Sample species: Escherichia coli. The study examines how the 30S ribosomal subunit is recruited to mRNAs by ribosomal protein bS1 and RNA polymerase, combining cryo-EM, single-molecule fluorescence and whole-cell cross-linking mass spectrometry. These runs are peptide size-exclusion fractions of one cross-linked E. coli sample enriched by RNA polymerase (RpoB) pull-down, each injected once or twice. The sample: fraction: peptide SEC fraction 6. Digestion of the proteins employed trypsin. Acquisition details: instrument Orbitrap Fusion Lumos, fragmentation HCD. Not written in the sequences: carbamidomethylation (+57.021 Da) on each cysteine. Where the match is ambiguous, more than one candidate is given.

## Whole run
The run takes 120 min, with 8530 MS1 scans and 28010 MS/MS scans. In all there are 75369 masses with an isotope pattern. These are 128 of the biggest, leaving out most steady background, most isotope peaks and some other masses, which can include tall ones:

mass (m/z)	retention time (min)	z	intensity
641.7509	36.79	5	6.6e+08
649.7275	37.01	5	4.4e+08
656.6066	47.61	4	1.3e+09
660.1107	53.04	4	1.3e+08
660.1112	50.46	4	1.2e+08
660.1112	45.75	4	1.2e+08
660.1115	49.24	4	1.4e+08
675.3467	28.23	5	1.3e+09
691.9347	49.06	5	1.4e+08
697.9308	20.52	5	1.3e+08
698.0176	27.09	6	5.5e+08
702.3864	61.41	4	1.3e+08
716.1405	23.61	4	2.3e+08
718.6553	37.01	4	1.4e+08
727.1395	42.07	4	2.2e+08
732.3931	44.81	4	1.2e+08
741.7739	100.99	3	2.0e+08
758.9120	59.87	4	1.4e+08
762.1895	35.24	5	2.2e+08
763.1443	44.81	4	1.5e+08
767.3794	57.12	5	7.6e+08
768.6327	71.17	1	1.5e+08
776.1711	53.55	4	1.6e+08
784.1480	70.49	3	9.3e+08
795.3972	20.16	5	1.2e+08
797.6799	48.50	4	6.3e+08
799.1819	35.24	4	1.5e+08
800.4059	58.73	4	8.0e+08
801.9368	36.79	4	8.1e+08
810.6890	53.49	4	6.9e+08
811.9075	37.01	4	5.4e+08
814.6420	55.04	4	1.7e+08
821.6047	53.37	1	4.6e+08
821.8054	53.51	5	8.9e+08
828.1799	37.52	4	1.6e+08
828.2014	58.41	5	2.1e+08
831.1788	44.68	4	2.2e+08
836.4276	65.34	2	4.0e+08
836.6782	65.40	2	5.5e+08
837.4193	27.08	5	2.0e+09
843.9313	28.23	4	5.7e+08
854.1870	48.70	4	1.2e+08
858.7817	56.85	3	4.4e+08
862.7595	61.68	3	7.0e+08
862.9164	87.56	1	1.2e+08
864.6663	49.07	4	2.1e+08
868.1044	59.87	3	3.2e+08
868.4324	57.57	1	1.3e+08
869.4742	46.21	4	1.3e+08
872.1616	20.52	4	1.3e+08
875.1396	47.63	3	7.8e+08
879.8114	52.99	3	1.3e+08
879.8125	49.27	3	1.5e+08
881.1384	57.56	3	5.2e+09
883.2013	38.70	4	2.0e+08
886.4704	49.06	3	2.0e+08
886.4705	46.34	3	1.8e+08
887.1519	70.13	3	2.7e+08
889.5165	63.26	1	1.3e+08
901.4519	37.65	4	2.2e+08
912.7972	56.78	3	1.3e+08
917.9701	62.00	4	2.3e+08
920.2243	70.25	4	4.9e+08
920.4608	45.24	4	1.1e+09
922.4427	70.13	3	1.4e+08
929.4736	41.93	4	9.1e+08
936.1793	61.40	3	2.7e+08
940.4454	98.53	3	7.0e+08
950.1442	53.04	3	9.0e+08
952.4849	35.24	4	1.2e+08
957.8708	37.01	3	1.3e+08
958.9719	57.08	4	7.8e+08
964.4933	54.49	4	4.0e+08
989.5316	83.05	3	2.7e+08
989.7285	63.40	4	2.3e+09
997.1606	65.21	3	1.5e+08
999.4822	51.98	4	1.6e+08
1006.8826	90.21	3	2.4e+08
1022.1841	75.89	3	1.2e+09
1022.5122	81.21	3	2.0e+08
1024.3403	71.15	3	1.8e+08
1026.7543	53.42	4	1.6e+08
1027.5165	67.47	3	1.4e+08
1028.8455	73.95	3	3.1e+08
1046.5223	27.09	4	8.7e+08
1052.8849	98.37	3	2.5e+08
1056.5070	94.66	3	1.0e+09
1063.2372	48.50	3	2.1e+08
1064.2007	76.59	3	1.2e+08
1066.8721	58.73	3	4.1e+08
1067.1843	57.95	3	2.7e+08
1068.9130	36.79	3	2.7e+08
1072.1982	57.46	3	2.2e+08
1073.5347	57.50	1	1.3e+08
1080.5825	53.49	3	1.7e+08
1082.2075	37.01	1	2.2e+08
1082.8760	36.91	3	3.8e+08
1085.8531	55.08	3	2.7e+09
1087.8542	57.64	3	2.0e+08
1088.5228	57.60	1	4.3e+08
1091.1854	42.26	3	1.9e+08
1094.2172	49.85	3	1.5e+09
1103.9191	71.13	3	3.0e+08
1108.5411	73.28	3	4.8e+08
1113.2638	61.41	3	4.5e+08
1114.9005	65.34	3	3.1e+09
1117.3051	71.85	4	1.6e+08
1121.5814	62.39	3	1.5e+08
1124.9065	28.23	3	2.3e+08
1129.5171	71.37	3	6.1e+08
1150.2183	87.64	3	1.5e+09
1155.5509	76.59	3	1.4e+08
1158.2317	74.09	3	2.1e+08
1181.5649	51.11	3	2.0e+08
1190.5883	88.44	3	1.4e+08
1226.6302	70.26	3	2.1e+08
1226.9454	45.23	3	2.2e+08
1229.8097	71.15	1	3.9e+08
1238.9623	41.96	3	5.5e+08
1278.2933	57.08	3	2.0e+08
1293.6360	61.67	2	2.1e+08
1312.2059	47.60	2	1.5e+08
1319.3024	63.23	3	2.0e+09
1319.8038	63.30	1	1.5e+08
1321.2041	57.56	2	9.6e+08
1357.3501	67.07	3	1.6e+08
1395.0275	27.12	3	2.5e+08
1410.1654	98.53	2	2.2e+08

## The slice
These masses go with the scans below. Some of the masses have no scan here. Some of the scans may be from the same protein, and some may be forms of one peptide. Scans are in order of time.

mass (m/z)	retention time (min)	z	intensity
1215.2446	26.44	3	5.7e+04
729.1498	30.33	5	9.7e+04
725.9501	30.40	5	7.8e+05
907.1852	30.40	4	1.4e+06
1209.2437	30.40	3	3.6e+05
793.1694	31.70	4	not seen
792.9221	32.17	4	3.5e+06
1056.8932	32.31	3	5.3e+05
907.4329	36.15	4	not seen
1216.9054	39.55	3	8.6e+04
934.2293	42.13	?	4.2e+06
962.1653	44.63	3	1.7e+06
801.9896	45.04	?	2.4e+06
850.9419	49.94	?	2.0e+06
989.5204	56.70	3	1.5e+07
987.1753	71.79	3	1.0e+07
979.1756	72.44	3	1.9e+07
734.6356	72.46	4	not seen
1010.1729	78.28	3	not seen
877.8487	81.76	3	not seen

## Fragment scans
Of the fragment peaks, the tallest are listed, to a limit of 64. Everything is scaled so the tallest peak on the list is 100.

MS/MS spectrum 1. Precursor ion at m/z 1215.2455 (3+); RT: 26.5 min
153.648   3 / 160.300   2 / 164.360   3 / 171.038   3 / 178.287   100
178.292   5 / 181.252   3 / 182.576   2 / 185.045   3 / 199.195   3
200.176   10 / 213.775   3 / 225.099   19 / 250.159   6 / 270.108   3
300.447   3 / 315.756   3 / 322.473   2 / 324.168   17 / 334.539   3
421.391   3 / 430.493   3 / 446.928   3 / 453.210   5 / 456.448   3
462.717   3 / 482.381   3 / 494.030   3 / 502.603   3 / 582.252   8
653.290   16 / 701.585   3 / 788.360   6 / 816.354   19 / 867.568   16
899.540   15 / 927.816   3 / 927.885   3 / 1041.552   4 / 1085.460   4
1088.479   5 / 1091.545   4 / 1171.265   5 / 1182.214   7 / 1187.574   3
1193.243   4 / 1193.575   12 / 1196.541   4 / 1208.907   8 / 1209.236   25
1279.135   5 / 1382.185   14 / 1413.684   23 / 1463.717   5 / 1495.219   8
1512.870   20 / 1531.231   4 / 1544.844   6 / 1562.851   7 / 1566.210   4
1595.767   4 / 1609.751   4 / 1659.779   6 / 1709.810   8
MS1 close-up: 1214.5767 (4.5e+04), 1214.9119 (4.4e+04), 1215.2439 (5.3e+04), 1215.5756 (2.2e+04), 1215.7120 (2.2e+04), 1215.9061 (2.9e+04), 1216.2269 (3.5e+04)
Call: SHVEEAYPGDILGLHNHGTIQIGDTFTQGEM[Oxidation]MK with an M+2 precursor, possible, 50%; else SHVEEAYPGDILGLHNHGTIQIGDTFTQGEMM[Oxidation]K with an M+2 precursor, possible, 40%
These differ only in where the modification sits.
Ion assignments, assuming the first:
1088.479	y9
1279.135	y23^2
1413.684	y26^2
1495.219	y27^2
1659.779	y30^2
225.099	b2
324.168	b3
453.210	b4
582.252	b5
653.290	b6
816.354	b7
1085.460	b10
1463.717	b14-18
788.360	a7
1193.243	p-64^3
1208.907	p-17^3
270.108	int. PGD
1193.575	p-64^3+i
1209.236	p-17^3+i

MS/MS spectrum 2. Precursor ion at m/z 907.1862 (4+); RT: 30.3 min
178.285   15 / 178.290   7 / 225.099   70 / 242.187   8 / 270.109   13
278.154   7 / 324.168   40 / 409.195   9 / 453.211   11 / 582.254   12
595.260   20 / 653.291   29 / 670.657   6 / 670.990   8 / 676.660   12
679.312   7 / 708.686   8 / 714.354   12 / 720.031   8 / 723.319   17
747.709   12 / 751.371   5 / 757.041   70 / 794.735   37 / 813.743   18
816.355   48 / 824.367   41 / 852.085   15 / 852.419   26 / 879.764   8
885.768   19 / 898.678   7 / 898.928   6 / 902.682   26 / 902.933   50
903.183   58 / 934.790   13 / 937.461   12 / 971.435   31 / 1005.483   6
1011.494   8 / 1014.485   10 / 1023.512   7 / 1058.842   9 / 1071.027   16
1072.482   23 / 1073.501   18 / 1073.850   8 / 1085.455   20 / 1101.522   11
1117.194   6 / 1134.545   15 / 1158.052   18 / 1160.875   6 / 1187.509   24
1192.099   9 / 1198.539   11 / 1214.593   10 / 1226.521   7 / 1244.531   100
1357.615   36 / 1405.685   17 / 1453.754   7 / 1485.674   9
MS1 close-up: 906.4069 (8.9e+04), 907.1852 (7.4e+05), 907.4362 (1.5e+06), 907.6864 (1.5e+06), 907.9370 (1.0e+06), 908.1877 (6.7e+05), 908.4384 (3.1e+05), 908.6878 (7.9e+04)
Call: SHVEEAYPGDILGLHNHGTIQIGDTFTQGEMMK, confident, 99%
Ion assignments:
278.154	y2
409.195	y3
595.260	y5
723.319	y6
824.367	y7
971.435	y8
1072.482	y9
1187.509	y10
1244.531	y11
1357.615	y12
679.312	y12^2
1485.674	y13
1158.052	y21^2
1214.593	y22^2
1405.685	y26^2
937.461	y26^3
1101.522	y30^3
1134.545	y31^3
225.099	b2
324.168	b3
453.211	b4
582.254	b5
653.291	b6
816.355	b7
1085.455	b10
1198.539	b11
1014.485	b19^2
676.660	b19^3
1071.027	b20^2
714.354	b20^3
757.041	b21^3
794.735	b22^3
813.743	b23^3
852.085	b24^3
885.768	b25^3
934.790	b26^3
1226.521	y11-18
1005.483	b19-18^2
902.682	p-18^4
902.933	p-17^4
270.109	int. PGD
852.419	b24^3+i
903.183	p-17^4+i

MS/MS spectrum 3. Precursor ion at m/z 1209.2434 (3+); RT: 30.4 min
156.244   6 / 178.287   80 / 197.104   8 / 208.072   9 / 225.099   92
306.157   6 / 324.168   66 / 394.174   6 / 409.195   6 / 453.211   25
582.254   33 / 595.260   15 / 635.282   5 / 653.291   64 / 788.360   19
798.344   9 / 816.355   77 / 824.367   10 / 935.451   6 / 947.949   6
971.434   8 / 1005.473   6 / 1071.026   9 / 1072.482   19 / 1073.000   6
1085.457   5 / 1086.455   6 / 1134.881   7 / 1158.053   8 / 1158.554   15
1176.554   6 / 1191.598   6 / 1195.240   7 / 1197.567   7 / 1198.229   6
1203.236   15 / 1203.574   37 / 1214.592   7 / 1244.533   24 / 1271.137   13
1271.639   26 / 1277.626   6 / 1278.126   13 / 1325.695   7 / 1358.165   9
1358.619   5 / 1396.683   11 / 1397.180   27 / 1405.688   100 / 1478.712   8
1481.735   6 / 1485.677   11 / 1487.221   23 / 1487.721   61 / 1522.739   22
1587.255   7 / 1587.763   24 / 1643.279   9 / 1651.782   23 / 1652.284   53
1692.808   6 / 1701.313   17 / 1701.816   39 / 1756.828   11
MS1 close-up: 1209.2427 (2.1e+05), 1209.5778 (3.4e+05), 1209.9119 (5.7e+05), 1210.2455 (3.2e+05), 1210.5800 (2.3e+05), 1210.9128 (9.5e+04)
Same neutral mass as scan 2, at another charge and at about the same time. Recurring here: that scan's y7, y8, y9, y11, y13, y21^2, y22^2 and y26^2.
Call: SHVEEAYPGDILGLHNHGTIQIGDTFTQGEMMK, confident, 99%
Ion assignments:
409.195	y3
595.260	y5
824.367	y7
971.434	y8
1072.482	y9
1244.533	y11
1485.677	y13
1756.828	y16
1073.000	y19^2
1158.053	y21^2
1214.592	y22^2
1271.137	y23^2
1405.688	y26^2
1487.221	y27^2
1522.739	y28^2
1587.255	y29^2
1651.782	y30^2
1701.313	y31^2
225.099	b2
324.168	b3
453.211	b4
582.254	b5
653.291	b6
816.355	b7
1085.457	b10
1481.735	b14
935.451	b17^2
1071.026	b20^2
1191.598	b22^2
1277.626	b24^2
1396.683	y26-18^2
1397.180	y26-17^2
1478.712	y27-17^2
1643.279	y30-17^2
1692.808	y31-17^2
306.157	b3-18
635.282	b6-18
798.344	b7-18
1005.473	b19-18^2
197.104	a2
788.360	a7
1203.236	p-18^3
1203.574	p-17^3
1086.455	b10+i
1158.554	y21^2+i
1271.639	y23^2+i
1278.126	b24^2+i
1487.721	y27^2+i
1652.284	y30^2+i
1701.816	y31^2+i

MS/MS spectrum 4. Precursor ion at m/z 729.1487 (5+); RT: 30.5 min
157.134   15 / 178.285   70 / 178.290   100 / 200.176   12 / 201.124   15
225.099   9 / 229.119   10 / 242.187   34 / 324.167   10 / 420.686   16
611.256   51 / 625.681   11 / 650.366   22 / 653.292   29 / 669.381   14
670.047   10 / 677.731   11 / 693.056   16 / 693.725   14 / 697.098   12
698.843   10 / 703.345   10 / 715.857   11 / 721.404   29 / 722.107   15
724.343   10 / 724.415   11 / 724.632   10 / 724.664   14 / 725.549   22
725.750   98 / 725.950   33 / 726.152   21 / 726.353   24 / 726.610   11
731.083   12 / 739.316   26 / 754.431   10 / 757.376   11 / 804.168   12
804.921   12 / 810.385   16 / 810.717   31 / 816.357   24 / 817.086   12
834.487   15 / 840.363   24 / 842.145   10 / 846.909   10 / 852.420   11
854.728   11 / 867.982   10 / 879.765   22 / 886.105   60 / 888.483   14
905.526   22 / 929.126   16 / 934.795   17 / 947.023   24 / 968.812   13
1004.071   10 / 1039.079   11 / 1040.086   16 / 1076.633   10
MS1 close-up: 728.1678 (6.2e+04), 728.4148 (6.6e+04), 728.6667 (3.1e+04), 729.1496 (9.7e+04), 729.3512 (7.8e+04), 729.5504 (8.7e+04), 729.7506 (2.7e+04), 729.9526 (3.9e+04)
Call: SHVEEAYPGDILGLHNHGTIQIGDTFTQGEM[Oxidation]MK, unlikely, 30%; else SHVEEAYPGDILGLHNHGTIQIGDTFTQGEMM[Oxidation]K, unlikely, 30%
These differ only in where the modification sits.
Ion assignments, assuming the first:
611.256	y5
739.316	y6
840.363	y7
420.686	y7^2
225.099	b2
324.167	b3
653.292	b6
816.357	b7
934.795	b26^3
725.549	p-18^5
725.750	p-17^5
725.950	p-17^5+i
726.152	p-17^5+2i
726.353	p-17^5+3i

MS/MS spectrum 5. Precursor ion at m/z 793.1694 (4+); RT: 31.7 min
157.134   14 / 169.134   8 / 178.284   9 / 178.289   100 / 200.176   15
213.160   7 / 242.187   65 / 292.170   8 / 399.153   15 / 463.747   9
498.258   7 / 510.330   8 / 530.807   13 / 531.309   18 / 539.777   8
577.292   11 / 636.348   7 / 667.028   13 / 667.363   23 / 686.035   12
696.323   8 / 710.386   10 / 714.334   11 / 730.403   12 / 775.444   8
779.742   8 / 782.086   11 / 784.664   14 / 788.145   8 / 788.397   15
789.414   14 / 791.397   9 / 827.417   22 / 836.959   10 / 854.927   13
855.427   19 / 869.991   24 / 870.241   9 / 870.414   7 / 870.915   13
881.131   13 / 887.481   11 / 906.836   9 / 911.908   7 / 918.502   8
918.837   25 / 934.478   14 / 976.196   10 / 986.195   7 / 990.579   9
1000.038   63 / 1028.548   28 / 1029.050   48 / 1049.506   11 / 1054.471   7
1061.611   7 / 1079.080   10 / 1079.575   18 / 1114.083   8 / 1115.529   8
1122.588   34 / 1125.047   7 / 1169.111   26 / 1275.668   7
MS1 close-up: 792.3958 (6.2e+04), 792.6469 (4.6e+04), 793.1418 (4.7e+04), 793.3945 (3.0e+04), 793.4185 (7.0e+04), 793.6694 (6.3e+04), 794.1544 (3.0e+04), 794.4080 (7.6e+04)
Call: ESAEPVTIVSTGPQTNVALLLN[Deamidated]SHPELHSK, probable, 90%
Ion assignments:
710.386	y6
934.478	y8
1049.506	y9
1275.668	y11
730.403	y13^2
836.959	y15^2
887.481	y16^2
1000.038	y18^2
667.028	y18^3
1028.548	y19^2
686.035	y19^3
1079.080	y20^2
1122.588	y21^2
918.502	y26^3
714.334	b7
827.417	b8
1114.083	y21-17^2
399.153	b4-18
696.323	b7-18
510.330	int. PVTIV
667.363	y18^3+i
918.837	y26^3+i
1029.050	y19^2+i
1079.575	y20^2+i

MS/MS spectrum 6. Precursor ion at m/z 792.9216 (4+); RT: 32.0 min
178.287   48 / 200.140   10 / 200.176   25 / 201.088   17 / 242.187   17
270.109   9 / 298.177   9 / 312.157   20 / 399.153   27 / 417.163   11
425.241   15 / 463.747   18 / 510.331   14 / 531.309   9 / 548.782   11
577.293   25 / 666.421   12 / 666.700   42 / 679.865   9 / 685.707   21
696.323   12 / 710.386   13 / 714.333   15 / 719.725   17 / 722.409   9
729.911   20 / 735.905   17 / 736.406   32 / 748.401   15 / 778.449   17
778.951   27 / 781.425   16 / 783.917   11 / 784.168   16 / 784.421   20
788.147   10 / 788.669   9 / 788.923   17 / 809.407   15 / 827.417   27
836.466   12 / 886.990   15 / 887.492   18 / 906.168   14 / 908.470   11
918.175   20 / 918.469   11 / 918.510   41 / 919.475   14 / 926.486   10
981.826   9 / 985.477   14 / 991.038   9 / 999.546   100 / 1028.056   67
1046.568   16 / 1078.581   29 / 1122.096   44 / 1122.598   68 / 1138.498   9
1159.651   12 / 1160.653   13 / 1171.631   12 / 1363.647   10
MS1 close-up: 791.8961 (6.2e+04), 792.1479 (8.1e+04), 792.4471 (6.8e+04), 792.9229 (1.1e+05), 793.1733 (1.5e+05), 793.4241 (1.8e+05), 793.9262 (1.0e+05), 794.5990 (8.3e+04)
Compared with scan 5, this peptide measures about 0.99 Da lighter. The peaks in common include scan 5's b7, b8 and y6. Shifted by that mass, divided by the ion's charge: scan 5's y13^2 to 729.911, y15^2 to 836.466, y16^2 to 886.990, y18^2 to 999.546, y18^3 to 666.700.
Call: ESAEPVTIVSTGPQTNVALLLNSHPELHSK, probable, 90%
Ion assignments:
710.386	y6
729.911	y13^2
836.466	y15^2
886.990	y16^2
999.546	y18^2
666.700	y18^3
1028.056	y19^2
685.707	y19^3
1078.581	y20^2
1122.096	y21^2
748.401	y21^3
1171.631	y22^2
781.425	y22^3
918.175	y26^3
417.163	b4
714.333	b7
827.417	b8
926.486	b9
991.038	y18-17^2
270.109	b3-18
399.153	b4-18
696.323	b7-18
809.407	b8-18
908.470	b9-18
788.669	p-17^4
201.088	int. AE
298.177	int. PVT
510.331	int. PVTIV
788.923	p-17^4+i
887.492	y16^2+i
918.510	y26^3+i
1122.598	y21^2+i

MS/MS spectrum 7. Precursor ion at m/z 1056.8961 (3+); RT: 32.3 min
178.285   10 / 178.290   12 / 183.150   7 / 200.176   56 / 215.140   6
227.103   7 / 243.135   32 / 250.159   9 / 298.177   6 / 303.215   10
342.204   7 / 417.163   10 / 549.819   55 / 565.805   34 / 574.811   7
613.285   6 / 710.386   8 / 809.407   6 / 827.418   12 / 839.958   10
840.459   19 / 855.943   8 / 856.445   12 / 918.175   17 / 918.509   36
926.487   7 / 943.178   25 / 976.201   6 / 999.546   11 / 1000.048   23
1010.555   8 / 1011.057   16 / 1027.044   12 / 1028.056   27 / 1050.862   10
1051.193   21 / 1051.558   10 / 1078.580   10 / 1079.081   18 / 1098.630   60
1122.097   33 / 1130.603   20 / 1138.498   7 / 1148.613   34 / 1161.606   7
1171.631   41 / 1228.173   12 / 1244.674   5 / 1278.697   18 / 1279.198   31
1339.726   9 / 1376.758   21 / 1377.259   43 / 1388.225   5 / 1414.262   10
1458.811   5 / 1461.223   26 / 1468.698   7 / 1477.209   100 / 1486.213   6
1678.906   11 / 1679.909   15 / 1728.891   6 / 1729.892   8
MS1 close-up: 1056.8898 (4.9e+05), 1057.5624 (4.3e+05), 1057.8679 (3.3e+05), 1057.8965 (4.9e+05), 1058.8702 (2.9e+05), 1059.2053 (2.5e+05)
Same neutral mass as scan 6, in a different charge state and at about the same time. Recurring here: scan 6's b8, b9, y6, y18^2, y19^2, y20^2, y21^2 and y22^2.
Call: ESAEPVTIVSTGPQTNVALLLNSHPELHSK, probable, 90%
Ion assignments:
710.386	y6
1161.606	y10
1458.811	y13
999.546	y18^2
1028.056	y19^2
1078.580	y20^2
1122.097	y21^2
1171.631	y22^2
1228.173	y23^2
1278.697	y24^2
1376.758	y26^2
417.163	b4
613.285	b6
827.418	b8
926.487	b9
809.407	b8-18
298.177	int. PVT
1000.048	y18^2+i
1079.081	y20^2+i
1279.198	y24^2+i
1377.259	y26^2+i

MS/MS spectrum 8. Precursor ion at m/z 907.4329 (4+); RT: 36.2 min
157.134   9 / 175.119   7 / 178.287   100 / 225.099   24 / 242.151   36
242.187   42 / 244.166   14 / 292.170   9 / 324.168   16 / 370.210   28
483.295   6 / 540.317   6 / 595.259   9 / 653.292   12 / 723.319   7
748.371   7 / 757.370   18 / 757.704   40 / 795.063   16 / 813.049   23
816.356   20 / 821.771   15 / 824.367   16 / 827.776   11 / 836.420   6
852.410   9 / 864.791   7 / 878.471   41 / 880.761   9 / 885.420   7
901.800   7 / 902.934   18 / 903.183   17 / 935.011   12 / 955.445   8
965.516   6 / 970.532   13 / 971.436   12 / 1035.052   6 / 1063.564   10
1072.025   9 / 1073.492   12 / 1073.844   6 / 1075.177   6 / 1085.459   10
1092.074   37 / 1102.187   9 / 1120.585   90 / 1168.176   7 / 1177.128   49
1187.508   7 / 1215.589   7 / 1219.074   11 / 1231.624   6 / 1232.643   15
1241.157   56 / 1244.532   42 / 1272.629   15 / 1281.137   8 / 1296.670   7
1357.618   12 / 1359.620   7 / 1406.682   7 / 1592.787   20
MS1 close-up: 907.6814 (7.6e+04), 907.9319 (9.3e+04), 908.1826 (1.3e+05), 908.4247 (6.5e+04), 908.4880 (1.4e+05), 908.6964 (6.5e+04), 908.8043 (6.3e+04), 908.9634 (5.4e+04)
Relative to scan 2, this peptide measures about 0.99 Da heavier. Recurring here: scan 2's b10, y5, y6, y7, y8, y10, y11 and y12. Moved by the same mass, divided by the ion's charge: that scan's b21^3 to 757.370, b22^3 to 795.063, b24^3 to 852.410.
Call: SHVEEAYPGDILGLHN[Deamidated]HGTIQIGDTFTQGEMMK, possible, 60%; else SHVEEAYPGDILGLHNHGTIQ[Deamidated]IGDTFTQGEMMK, unlikely, 20%; else SHVEEAYPGDILGLHNHGTIQIGDTFTQGEMMK with an M+1 precursor, unlikely, 10%
Ion assignments, assuming the first:
595.259	y5
723.319	y6
824.367	y7
971.436	y8
1187.508	y10
1244.532	y11
1357.618	y12
1073.492	y19^2
225.099	b2
324.168	b3
653.292	b6
816.356	b7
1085.459	b10
757.370	b21^3
795.063	b22^3
852.410	b24^3
955.445	b18-18^2
902.934	p-18^4
903.183	p-17^4
757.704	b21^3+i

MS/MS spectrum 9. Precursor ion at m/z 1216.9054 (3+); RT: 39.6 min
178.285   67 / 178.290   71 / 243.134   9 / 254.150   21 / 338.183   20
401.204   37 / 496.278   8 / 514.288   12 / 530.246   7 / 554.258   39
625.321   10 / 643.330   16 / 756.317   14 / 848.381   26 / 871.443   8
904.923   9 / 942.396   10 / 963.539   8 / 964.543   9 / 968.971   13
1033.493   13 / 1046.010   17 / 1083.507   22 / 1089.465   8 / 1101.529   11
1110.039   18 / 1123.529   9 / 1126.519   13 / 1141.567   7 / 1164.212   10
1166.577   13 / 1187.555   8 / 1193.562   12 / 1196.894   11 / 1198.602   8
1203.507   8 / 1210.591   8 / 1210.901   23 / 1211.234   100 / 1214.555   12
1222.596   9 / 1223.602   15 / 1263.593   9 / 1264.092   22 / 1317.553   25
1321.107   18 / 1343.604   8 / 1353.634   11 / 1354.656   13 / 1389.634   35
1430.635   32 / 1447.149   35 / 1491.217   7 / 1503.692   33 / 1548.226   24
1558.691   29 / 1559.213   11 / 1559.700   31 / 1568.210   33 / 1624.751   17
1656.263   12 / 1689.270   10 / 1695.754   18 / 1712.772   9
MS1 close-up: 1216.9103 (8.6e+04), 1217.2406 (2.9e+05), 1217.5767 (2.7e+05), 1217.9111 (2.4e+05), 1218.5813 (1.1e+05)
Call: ASIEIEIDHDVMTEEKLHQINNFWSDSEYR, confident, 99%
Ion assignments:
338.183	y2
554.258	y4
756.317	y6
942.396	y7
1089.465	y8
1203.507	y9
1317.553	y10
1430.635	y11
1558.691	y12
1695.754	y13
848.381	y13^2
904.923	y14^2
968.971	y15^2
1033.493	y16^2
1263.593	y20^2
1321.107	y21^2
1389.634	y22^2
1447.149	y23^2
1503.692	y24^2
1568.210	y25^2
1624.751	y26^2
1689.270	y27^2
1126.519	y27^3
1164.212	y28^3
401.204	b4
514.288	b5
643.330	b6
871.443	b8
1123.529	b10
1222.596	b11
1353.634	b12
1712.772	b15
1046.010	b18^2
1110.039	b19^2
1166.577	b20^2
1223.602	b21^2
1548.226	b26^2
1656.263	b28^2
1559.213	y25-18^2
1559.700	y25-17^2
254.150	b3-18
496.278	b5-18
625.321	b6-18
1101.529	b19-17^2
1210.901	p-18^3
1211.234	p-17^3
243.134	int. IE
1264.092	y20^2+i

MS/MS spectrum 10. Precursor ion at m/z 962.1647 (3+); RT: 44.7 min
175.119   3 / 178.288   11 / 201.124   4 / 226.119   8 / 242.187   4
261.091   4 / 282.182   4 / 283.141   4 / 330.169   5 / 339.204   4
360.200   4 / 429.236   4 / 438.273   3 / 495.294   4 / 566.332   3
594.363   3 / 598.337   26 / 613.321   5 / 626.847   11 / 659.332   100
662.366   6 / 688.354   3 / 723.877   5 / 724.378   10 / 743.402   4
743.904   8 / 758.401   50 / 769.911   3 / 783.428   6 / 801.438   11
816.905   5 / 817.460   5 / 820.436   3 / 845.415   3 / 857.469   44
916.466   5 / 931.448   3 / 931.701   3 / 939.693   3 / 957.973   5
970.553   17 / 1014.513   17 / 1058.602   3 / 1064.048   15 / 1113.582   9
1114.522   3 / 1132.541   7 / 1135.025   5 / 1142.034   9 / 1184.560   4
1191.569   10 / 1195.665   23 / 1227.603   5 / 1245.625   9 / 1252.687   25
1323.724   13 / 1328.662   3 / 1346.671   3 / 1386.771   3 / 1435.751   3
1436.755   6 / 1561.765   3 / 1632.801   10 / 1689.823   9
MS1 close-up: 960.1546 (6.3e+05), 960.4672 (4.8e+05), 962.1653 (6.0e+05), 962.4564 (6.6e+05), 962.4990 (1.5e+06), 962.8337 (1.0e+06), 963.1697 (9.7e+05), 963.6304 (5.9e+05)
Call: VTVETTGIDSEITSQAGPQLVVPAMNAR, confident, 99%
Ion assignments:
175.119	y1
360.200	y3
659.332	y6
330.169	y6^2
758.401	y7
857.469	y8
970.553	y9
1195.665	y11
598.337	y11^2
1252.687	y12
626.847	y12^2
1323.724	y13
662.366	y13^2
769.911	y15^2
820.436	y16^2
201.124	b2
429.236	b4
688.354	b7
801.438	b8
916.466	b9
1132.541	b11
1245.625	b12
1346.671	b13
1561.765	b15
1632.801	b16
1689.823	b17
282.182	b3-18
613.321	b6-18
783.428	b8-18
1114.522	b11-18
1227.603	b12-18
1328.662	b13-18
226.119	int. PQ
283.141	int. GPQ
339.204	int. PQL
438.273	int. PQLV

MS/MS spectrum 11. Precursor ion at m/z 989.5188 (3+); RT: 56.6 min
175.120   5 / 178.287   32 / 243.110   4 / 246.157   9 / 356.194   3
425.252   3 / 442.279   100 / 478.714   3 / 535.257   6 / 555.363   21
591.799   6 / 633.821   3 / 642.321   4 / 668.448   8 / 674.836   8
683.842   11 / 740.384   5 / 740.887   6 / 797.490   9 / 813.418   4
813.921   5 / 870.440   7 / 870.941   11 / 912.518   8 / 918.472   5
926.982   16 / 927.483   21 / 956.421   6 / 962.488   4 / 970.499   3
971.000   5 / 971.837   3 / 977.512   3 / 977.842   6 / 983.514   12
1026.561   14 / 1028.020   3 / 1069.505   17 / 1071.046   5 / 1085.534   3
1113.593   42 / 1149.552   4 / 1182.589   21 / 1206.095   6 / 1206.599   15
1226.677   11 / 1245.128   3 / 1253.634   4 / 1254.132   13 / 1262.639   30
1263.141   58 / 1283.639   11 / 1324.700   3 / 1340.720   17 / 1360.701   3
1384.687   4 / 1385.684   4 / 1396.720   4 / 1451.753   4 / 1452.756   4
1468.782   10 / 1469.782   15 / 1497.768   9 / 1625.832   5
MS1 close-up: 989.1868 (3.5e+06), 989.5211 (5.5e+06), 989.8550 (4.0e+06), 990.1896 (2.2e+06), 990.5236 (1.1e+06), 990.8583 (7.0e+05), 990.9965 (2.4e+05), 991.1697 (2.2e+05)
Call: AGNDANRQELLTTLQNLSNDELLPVAR with an M+1 precursor, probable, 90%
Ion assignments:
175.120	y1
246.157	y2
442.279	y4
555.363	y5
668.448	y6
797.490	y7
912.518	y8
1026.561	y9
1113.593	y10
1226.677	y11
1340.720	y12
1468.782	y13
243.110	b3
956.421	b9
478.714	b9^2
1069.505	b10
535.257	b10^2
1182.589	b11
591.799	b11^2
1283.639	b12
642.321	b12^2
1384.687	b13
1497.768	b14
1625.832	b15
813.418	b15^2
870.440	b16^2
926.982	b17^2
970.499	b18^2
1149.552	b21^2
1206.095	b22^2
1262.639	b23^2
1360.701	b25^2
425.252	y4-17
1451.753	y13-17
683.842	b13-18^2
740.384	b14-18^2
918.472	b17-17^2
1253.634	b23-18^2
1254.132	b23-17^2
1469.782	a14
983.514	p-17^3
356.194	int. LQN
740.887	b14-18^2+i
813.921	b15^2+i
870.941	b16^2+i
927.483	b17^2+i
971.000	b18^2+i
1206.599	b22^2+i
1263.141	b23^2+i
1385.684	b13+i
1452.756	y13-17+i

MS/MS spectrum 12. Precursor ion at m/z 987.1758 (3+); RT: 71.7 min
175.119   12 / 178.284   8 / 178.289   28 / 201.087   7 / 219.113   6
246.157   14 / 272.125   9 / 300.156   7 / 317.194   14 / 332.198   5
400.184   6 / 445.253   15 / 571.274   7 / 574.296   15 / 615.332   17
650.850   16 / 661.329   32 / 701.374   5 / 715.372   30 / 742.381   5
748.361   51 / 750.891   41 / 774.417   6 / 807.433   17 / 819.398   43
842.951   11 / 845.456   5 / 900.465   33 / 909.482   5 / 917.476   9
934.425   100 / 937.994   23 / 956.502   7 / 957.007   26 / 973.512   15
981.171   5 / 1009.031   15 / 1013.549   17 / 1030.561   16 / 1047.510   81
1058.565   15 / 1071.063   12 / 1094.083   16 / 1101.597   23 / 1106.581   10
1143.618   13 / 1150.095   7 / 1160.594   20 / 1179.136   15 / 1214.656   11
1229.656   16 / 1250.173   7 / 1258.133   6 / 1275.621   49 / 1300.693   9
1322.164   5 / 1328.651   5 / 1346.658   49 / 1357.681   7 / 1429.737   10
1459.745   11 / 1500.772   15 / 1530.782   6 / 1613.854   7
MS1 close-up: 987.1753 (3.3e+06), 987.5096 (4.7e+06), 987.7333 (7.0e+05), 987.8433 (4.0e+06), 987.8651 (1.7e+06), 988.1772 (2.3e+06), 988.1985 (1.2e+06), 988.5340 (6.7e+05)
Call: AFLNDKLDLAQAEAIADLIDASSEQAAR, confident, 99%
Ion assignments:
175.119	y1
246.157	y2
317.194	y3
445.253	y4
574.296	y5
661.329	y6
748.361	y7
819.398	y8
934.425	y9
1047.510	y10
1160.594	y11
1275.621	y12
1346.658	y13
1459.745	y14
1530.782	y15
219.113	b2
332.198	b3
917.476	b8
1030.561	b9
1101.597	b10
1229.656	b11
615.332	b11^2
1300.693	b12
650.850	b12^2
1429.737	b13
715.372	b13^2
1500.772	b14
750.891	b14^2
1613.854	b15
807.433	b15^2
842.951	b16^2
900.465	b17^2
957.007	b18^2
1013.549	b19^2
1071.063	b20^2
1106.581	b21^2
1150.095	b22^2
1258.133	b24^2
1322.164	b25^2
1357.681	b26^2
1328.651	y13-18
742.381	b14-17^2
981.171	p-18^3
201.087	int. AE
272.125	int. AEA
300.156	int. DLA
400.184	int. AQAE

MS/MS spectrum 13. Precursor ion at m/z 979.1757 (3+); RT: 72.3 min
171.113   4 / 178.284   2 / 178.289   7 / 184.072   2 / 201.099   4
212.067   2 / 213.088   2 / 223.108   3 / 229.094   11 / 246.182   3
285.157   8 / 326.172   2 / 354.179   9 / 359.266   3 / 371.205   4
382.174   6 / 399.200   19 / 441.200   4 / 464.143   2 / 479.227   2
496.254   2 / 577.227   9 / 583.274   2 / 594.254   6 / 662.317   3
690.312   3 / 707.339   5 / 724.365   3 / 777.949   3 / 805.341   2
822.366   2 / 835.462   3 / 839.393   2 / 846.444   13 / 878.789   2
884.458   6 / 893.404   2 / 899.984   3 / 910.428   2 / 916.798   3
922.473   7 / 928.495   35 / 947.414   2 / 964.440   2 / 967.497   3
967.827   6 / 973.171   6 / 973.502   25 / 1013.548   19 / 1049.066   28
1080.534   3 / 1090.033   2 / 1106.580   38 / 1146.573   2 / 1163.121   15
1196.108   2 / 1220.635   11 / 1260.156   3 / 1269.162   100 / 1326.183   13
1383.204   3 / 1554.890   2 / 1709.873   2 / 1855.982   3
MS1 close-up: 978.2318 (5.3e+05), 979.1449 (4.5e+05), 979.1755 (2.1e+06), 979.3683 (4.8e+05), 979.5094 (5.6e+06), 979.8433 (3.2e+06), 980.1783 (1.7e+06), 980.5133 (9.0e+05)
Call: GLNNPDLDAAVGEDLAQQLRDELELVK, confident, 99%
Ion assignments:
246.182	y2
359.266	y3
1554.890	y13
777.949	y13^2
835.462	y14^2
899.984	y15^2
1855.982	y16
928.495	y16^2
1013.548	y18^2
1049.066	y19^2
1106.580	y20^2
1163.121	y21^2
1220.635	y22^2
1269.162	y23^2
1326.183	y24^2
884.458	y24^3
1383.204	y25^2
922.473	y25^3
171.113	b2
285.157	b3
399.200	b4
496.254	b5
724.365	b7
839.393	b8
910.428	b9
1080.534	b11
1260.156	y23-18^2
382.174	b4-17
479.227	b5-17
594.254	b6-17
707.339	b7-17
822.366	b8-17
893.404	b9-17
964.440	b10-17
371.205	a4
973.171	p-18^3
973.502	p-17^3
201.099	int. NN-28
213.088	int. PD
229.094	int. NN
326.172	int. PDL
441.200	int. PDLD
583.274	int. PDLDAA

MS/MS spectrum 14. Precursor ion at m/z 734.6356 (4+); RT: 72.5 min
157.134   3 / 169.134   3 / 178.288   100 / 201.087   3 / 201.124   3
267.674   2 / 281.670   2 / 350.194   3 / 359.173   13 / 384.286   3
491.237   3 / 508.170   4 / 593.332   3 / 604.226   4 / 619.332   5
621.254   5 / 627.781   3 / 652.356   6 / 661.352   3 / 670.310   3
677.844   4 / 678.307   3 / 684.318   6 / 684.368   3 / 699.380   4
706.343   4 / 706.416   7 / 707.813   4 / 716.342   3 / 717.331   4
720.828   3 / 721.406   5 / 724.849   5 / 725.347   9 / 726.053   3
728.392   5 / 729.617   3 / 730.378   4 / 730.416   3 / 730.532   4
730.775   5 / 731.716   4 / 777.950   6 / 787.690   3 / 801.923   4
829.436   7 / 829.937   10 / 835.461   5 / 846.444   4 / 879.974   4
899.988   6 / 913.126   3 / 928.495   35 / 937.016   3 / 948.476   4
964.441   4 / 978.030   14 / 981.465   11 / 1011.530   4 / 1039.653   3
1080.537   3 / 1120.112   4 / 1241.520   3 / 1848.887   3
Same neutral mass as scan 13, at another charge and at about the same time. The peaks in common include that scan's b11, y13^2, y14^2, y15^2 and y16^2.
Call: GLNNPDLDAAVGEDLAQQLRDELELVK, probable, 90%
Ion assignments:
721.406	y12^2
777.950	y13^2
835.461	y14^2
899.988	y15^2
928.495	y16^2
619.332	y16^3
978.030	y17^2
652.356	y17^3
846.444	y23^3
981.465	b10
1080.537	b11
964.441	b10-17
730.378	p-17^4

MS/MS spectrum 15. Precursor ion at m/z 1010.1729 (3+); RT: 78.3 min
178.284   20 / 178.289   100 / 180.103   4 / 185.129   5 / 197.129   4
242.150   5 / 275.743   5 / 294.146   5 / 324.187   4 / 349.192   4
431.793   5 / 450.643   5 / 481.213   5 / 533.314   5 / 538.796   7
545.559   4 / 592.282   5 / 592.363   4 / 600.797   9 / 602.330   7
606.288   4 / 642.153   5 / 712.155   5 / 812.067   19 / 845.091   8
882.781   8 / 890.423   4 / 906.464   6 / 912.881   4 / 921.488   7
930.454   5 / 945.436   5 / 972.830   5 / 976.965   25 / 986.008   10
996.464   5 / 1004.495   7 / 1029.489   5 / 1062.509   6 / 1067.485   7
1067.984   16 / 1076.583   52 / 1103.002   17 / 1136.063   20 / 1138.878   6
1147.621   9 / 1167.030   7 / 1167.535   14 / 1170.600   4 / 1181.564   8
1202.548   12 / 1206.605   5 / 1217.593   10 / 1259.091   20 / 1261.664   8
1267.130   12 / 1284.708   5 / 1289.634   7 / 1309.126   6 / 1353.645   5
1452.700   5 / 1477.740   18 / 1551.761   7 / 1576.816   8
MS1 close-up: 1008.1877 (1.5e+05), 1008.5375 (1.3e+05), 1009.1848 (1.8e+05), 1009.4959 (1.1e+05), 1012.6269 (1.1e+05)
Call: QLNFVACGLQSAYVSENAPEAFVALMAK, probable, 85%
Ion assignments:
349.192	y3
533.314	y5
1076.583	y10
538.796	y10^2
1147.621	y11
1261.664	y12
1477.740	y14
1576.816	y15
242.150	b2
602.330	b5
890.423	b8
1289.634	b12
1452.700	b13
1551.761	b14
1004.495	p-17^3

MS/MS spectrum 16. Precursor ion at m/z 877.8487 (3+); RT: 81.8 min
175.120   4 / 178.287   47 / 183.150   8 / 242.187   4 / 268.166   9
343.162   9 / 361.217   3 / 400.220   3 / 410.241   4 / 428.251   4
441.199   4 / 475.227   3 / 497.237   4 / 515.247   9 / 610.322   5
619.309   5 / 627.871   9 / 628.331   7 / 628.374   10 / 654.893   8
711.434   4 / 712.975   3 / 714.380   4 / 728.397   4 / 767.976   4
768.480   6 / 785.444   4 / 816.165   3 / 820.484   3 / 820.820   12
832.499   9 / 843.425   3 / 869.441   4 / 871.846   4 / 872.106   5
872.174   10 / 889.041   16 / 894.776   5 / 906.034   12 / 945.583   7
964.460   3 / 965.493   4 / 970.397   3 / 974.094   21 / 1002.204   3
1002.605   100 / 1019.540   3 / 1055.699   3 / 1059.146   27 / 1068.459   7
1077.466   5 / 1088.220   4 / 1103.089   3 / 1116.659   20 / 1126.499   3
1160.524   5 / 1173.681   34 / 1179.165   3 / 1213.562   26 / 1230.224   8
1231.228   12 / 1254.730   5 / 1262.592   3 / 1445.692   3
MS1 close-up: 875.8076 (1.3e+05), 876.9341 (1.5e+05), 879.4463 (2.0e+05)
Call: ATINDIGGILELIRPLEQQGILVR, confident, 99%
Ion assignments:
175.120	y1
654.893	y11^2
711.434	y12^2
767.976	y13^2
832.499	y14^2
889.041	y15^2
945.583	y16^2
974.094	y17^2
1002.605	y18^2
1059.146	y19^2
1116.659	y20^2
1173.681	y21^2
1230.224	y22^2
820.484	y22^3
400.220	b4
515.247	b5
628.331	b6
268.166	b3-18
497.237	b5-18
610.322	b6-18
871.846	p-18^3
872.174	p-17^3
343.162	int. IND
768.480	y13^2+i

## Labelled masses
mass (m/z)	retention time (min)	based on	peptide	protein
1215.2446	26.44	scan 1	SHVEEAYPGDILGLHNHGTIQIGDTFTQGEM[Oxidation]MK with an M+2 precursor (site uncertain)	prfC
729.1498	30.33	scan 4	SHVEEAYPGDILGLHNHGTIQIGDTFTQGEM[Oxidation]MK (only a guess)	prfC, if the peptide is right
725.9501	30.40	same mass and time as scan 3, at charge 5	SHVEEAYPGDILGLHNHGTIQIGDTFTQGEMMK	prfC
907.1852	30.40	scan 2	SHVEEAYPGDILGLHNHGTIQIGDTFTQGEMMK	prfC
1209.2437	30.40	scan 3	SHVEEAYPGDILGLHNHGTIQIGDTFTQGEMMK	prfC
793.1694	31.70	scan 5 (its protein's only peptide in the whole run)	ESAEPVTIVSTGPQTNVALLLN[Deamidated]SHPELHSK	rihA (rests on one peptide)
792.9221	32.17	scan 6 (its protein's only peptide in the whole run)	ESAEPVTIVSTGPQTNVALLLNSHPELHSK	rihA (rests on one peptide)
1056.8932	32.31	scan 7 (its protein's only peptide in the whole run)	ESAEPVTIVSTGPQTNVALLLNSHPELHSK	rihA (rests on one peptide)
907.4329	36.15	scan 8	SHVEEAYPGDILGLHN[Deamidated]HGTIQIGDTFTQGEMMK (modification uncertain)	prfC
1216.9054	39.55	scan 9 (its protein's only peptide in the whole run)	ASIEIEIDHDVMTEEKLHQINNFWSDSEYR	Single stranded DNA-binding protein (A0A0H3JDB0) (rests on one peptide)
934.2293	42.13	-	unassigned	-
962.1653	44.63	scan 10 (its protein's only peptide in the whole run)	VTVETTGIDSEITSQAGPQLVVPAMNAR	glcB (rests on one peptide)
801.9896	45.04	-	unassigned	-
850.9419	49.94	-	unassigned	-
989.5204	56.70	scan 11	AGNDANRQELLTTLQNLSNDELLPVAR with an M+1 precursor	ppc
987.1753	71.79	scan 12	AFLNDKLDLAQAEAIADLIDASSEQAAR	mnmE
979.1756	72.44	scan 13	GLNNPDLDAAVGEDLAQQLRDELELVK	prfC
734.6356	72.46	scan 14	GLNNPDLDAAVGEDLAQQLRDELELVK	prfC
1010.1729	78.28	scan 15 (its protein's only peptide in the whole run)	QLNFVACGLQSAYVSENAPEAFVALMAK	ybiV (rests on one peptide)
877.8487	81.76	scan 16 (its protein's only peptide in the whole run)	ATINDIGGILELIRPLEQQGILVR	argA (rests on one peptide)

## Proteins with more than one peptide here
- Scans 1, 2, 3, 8, 13 and 14: 2 peptides of Peptide chain release factor 3 (prfC, P0A7I6). These scans cover residues 209-235 and 354-386 of its 529 residues. Scan 4 may belong here too.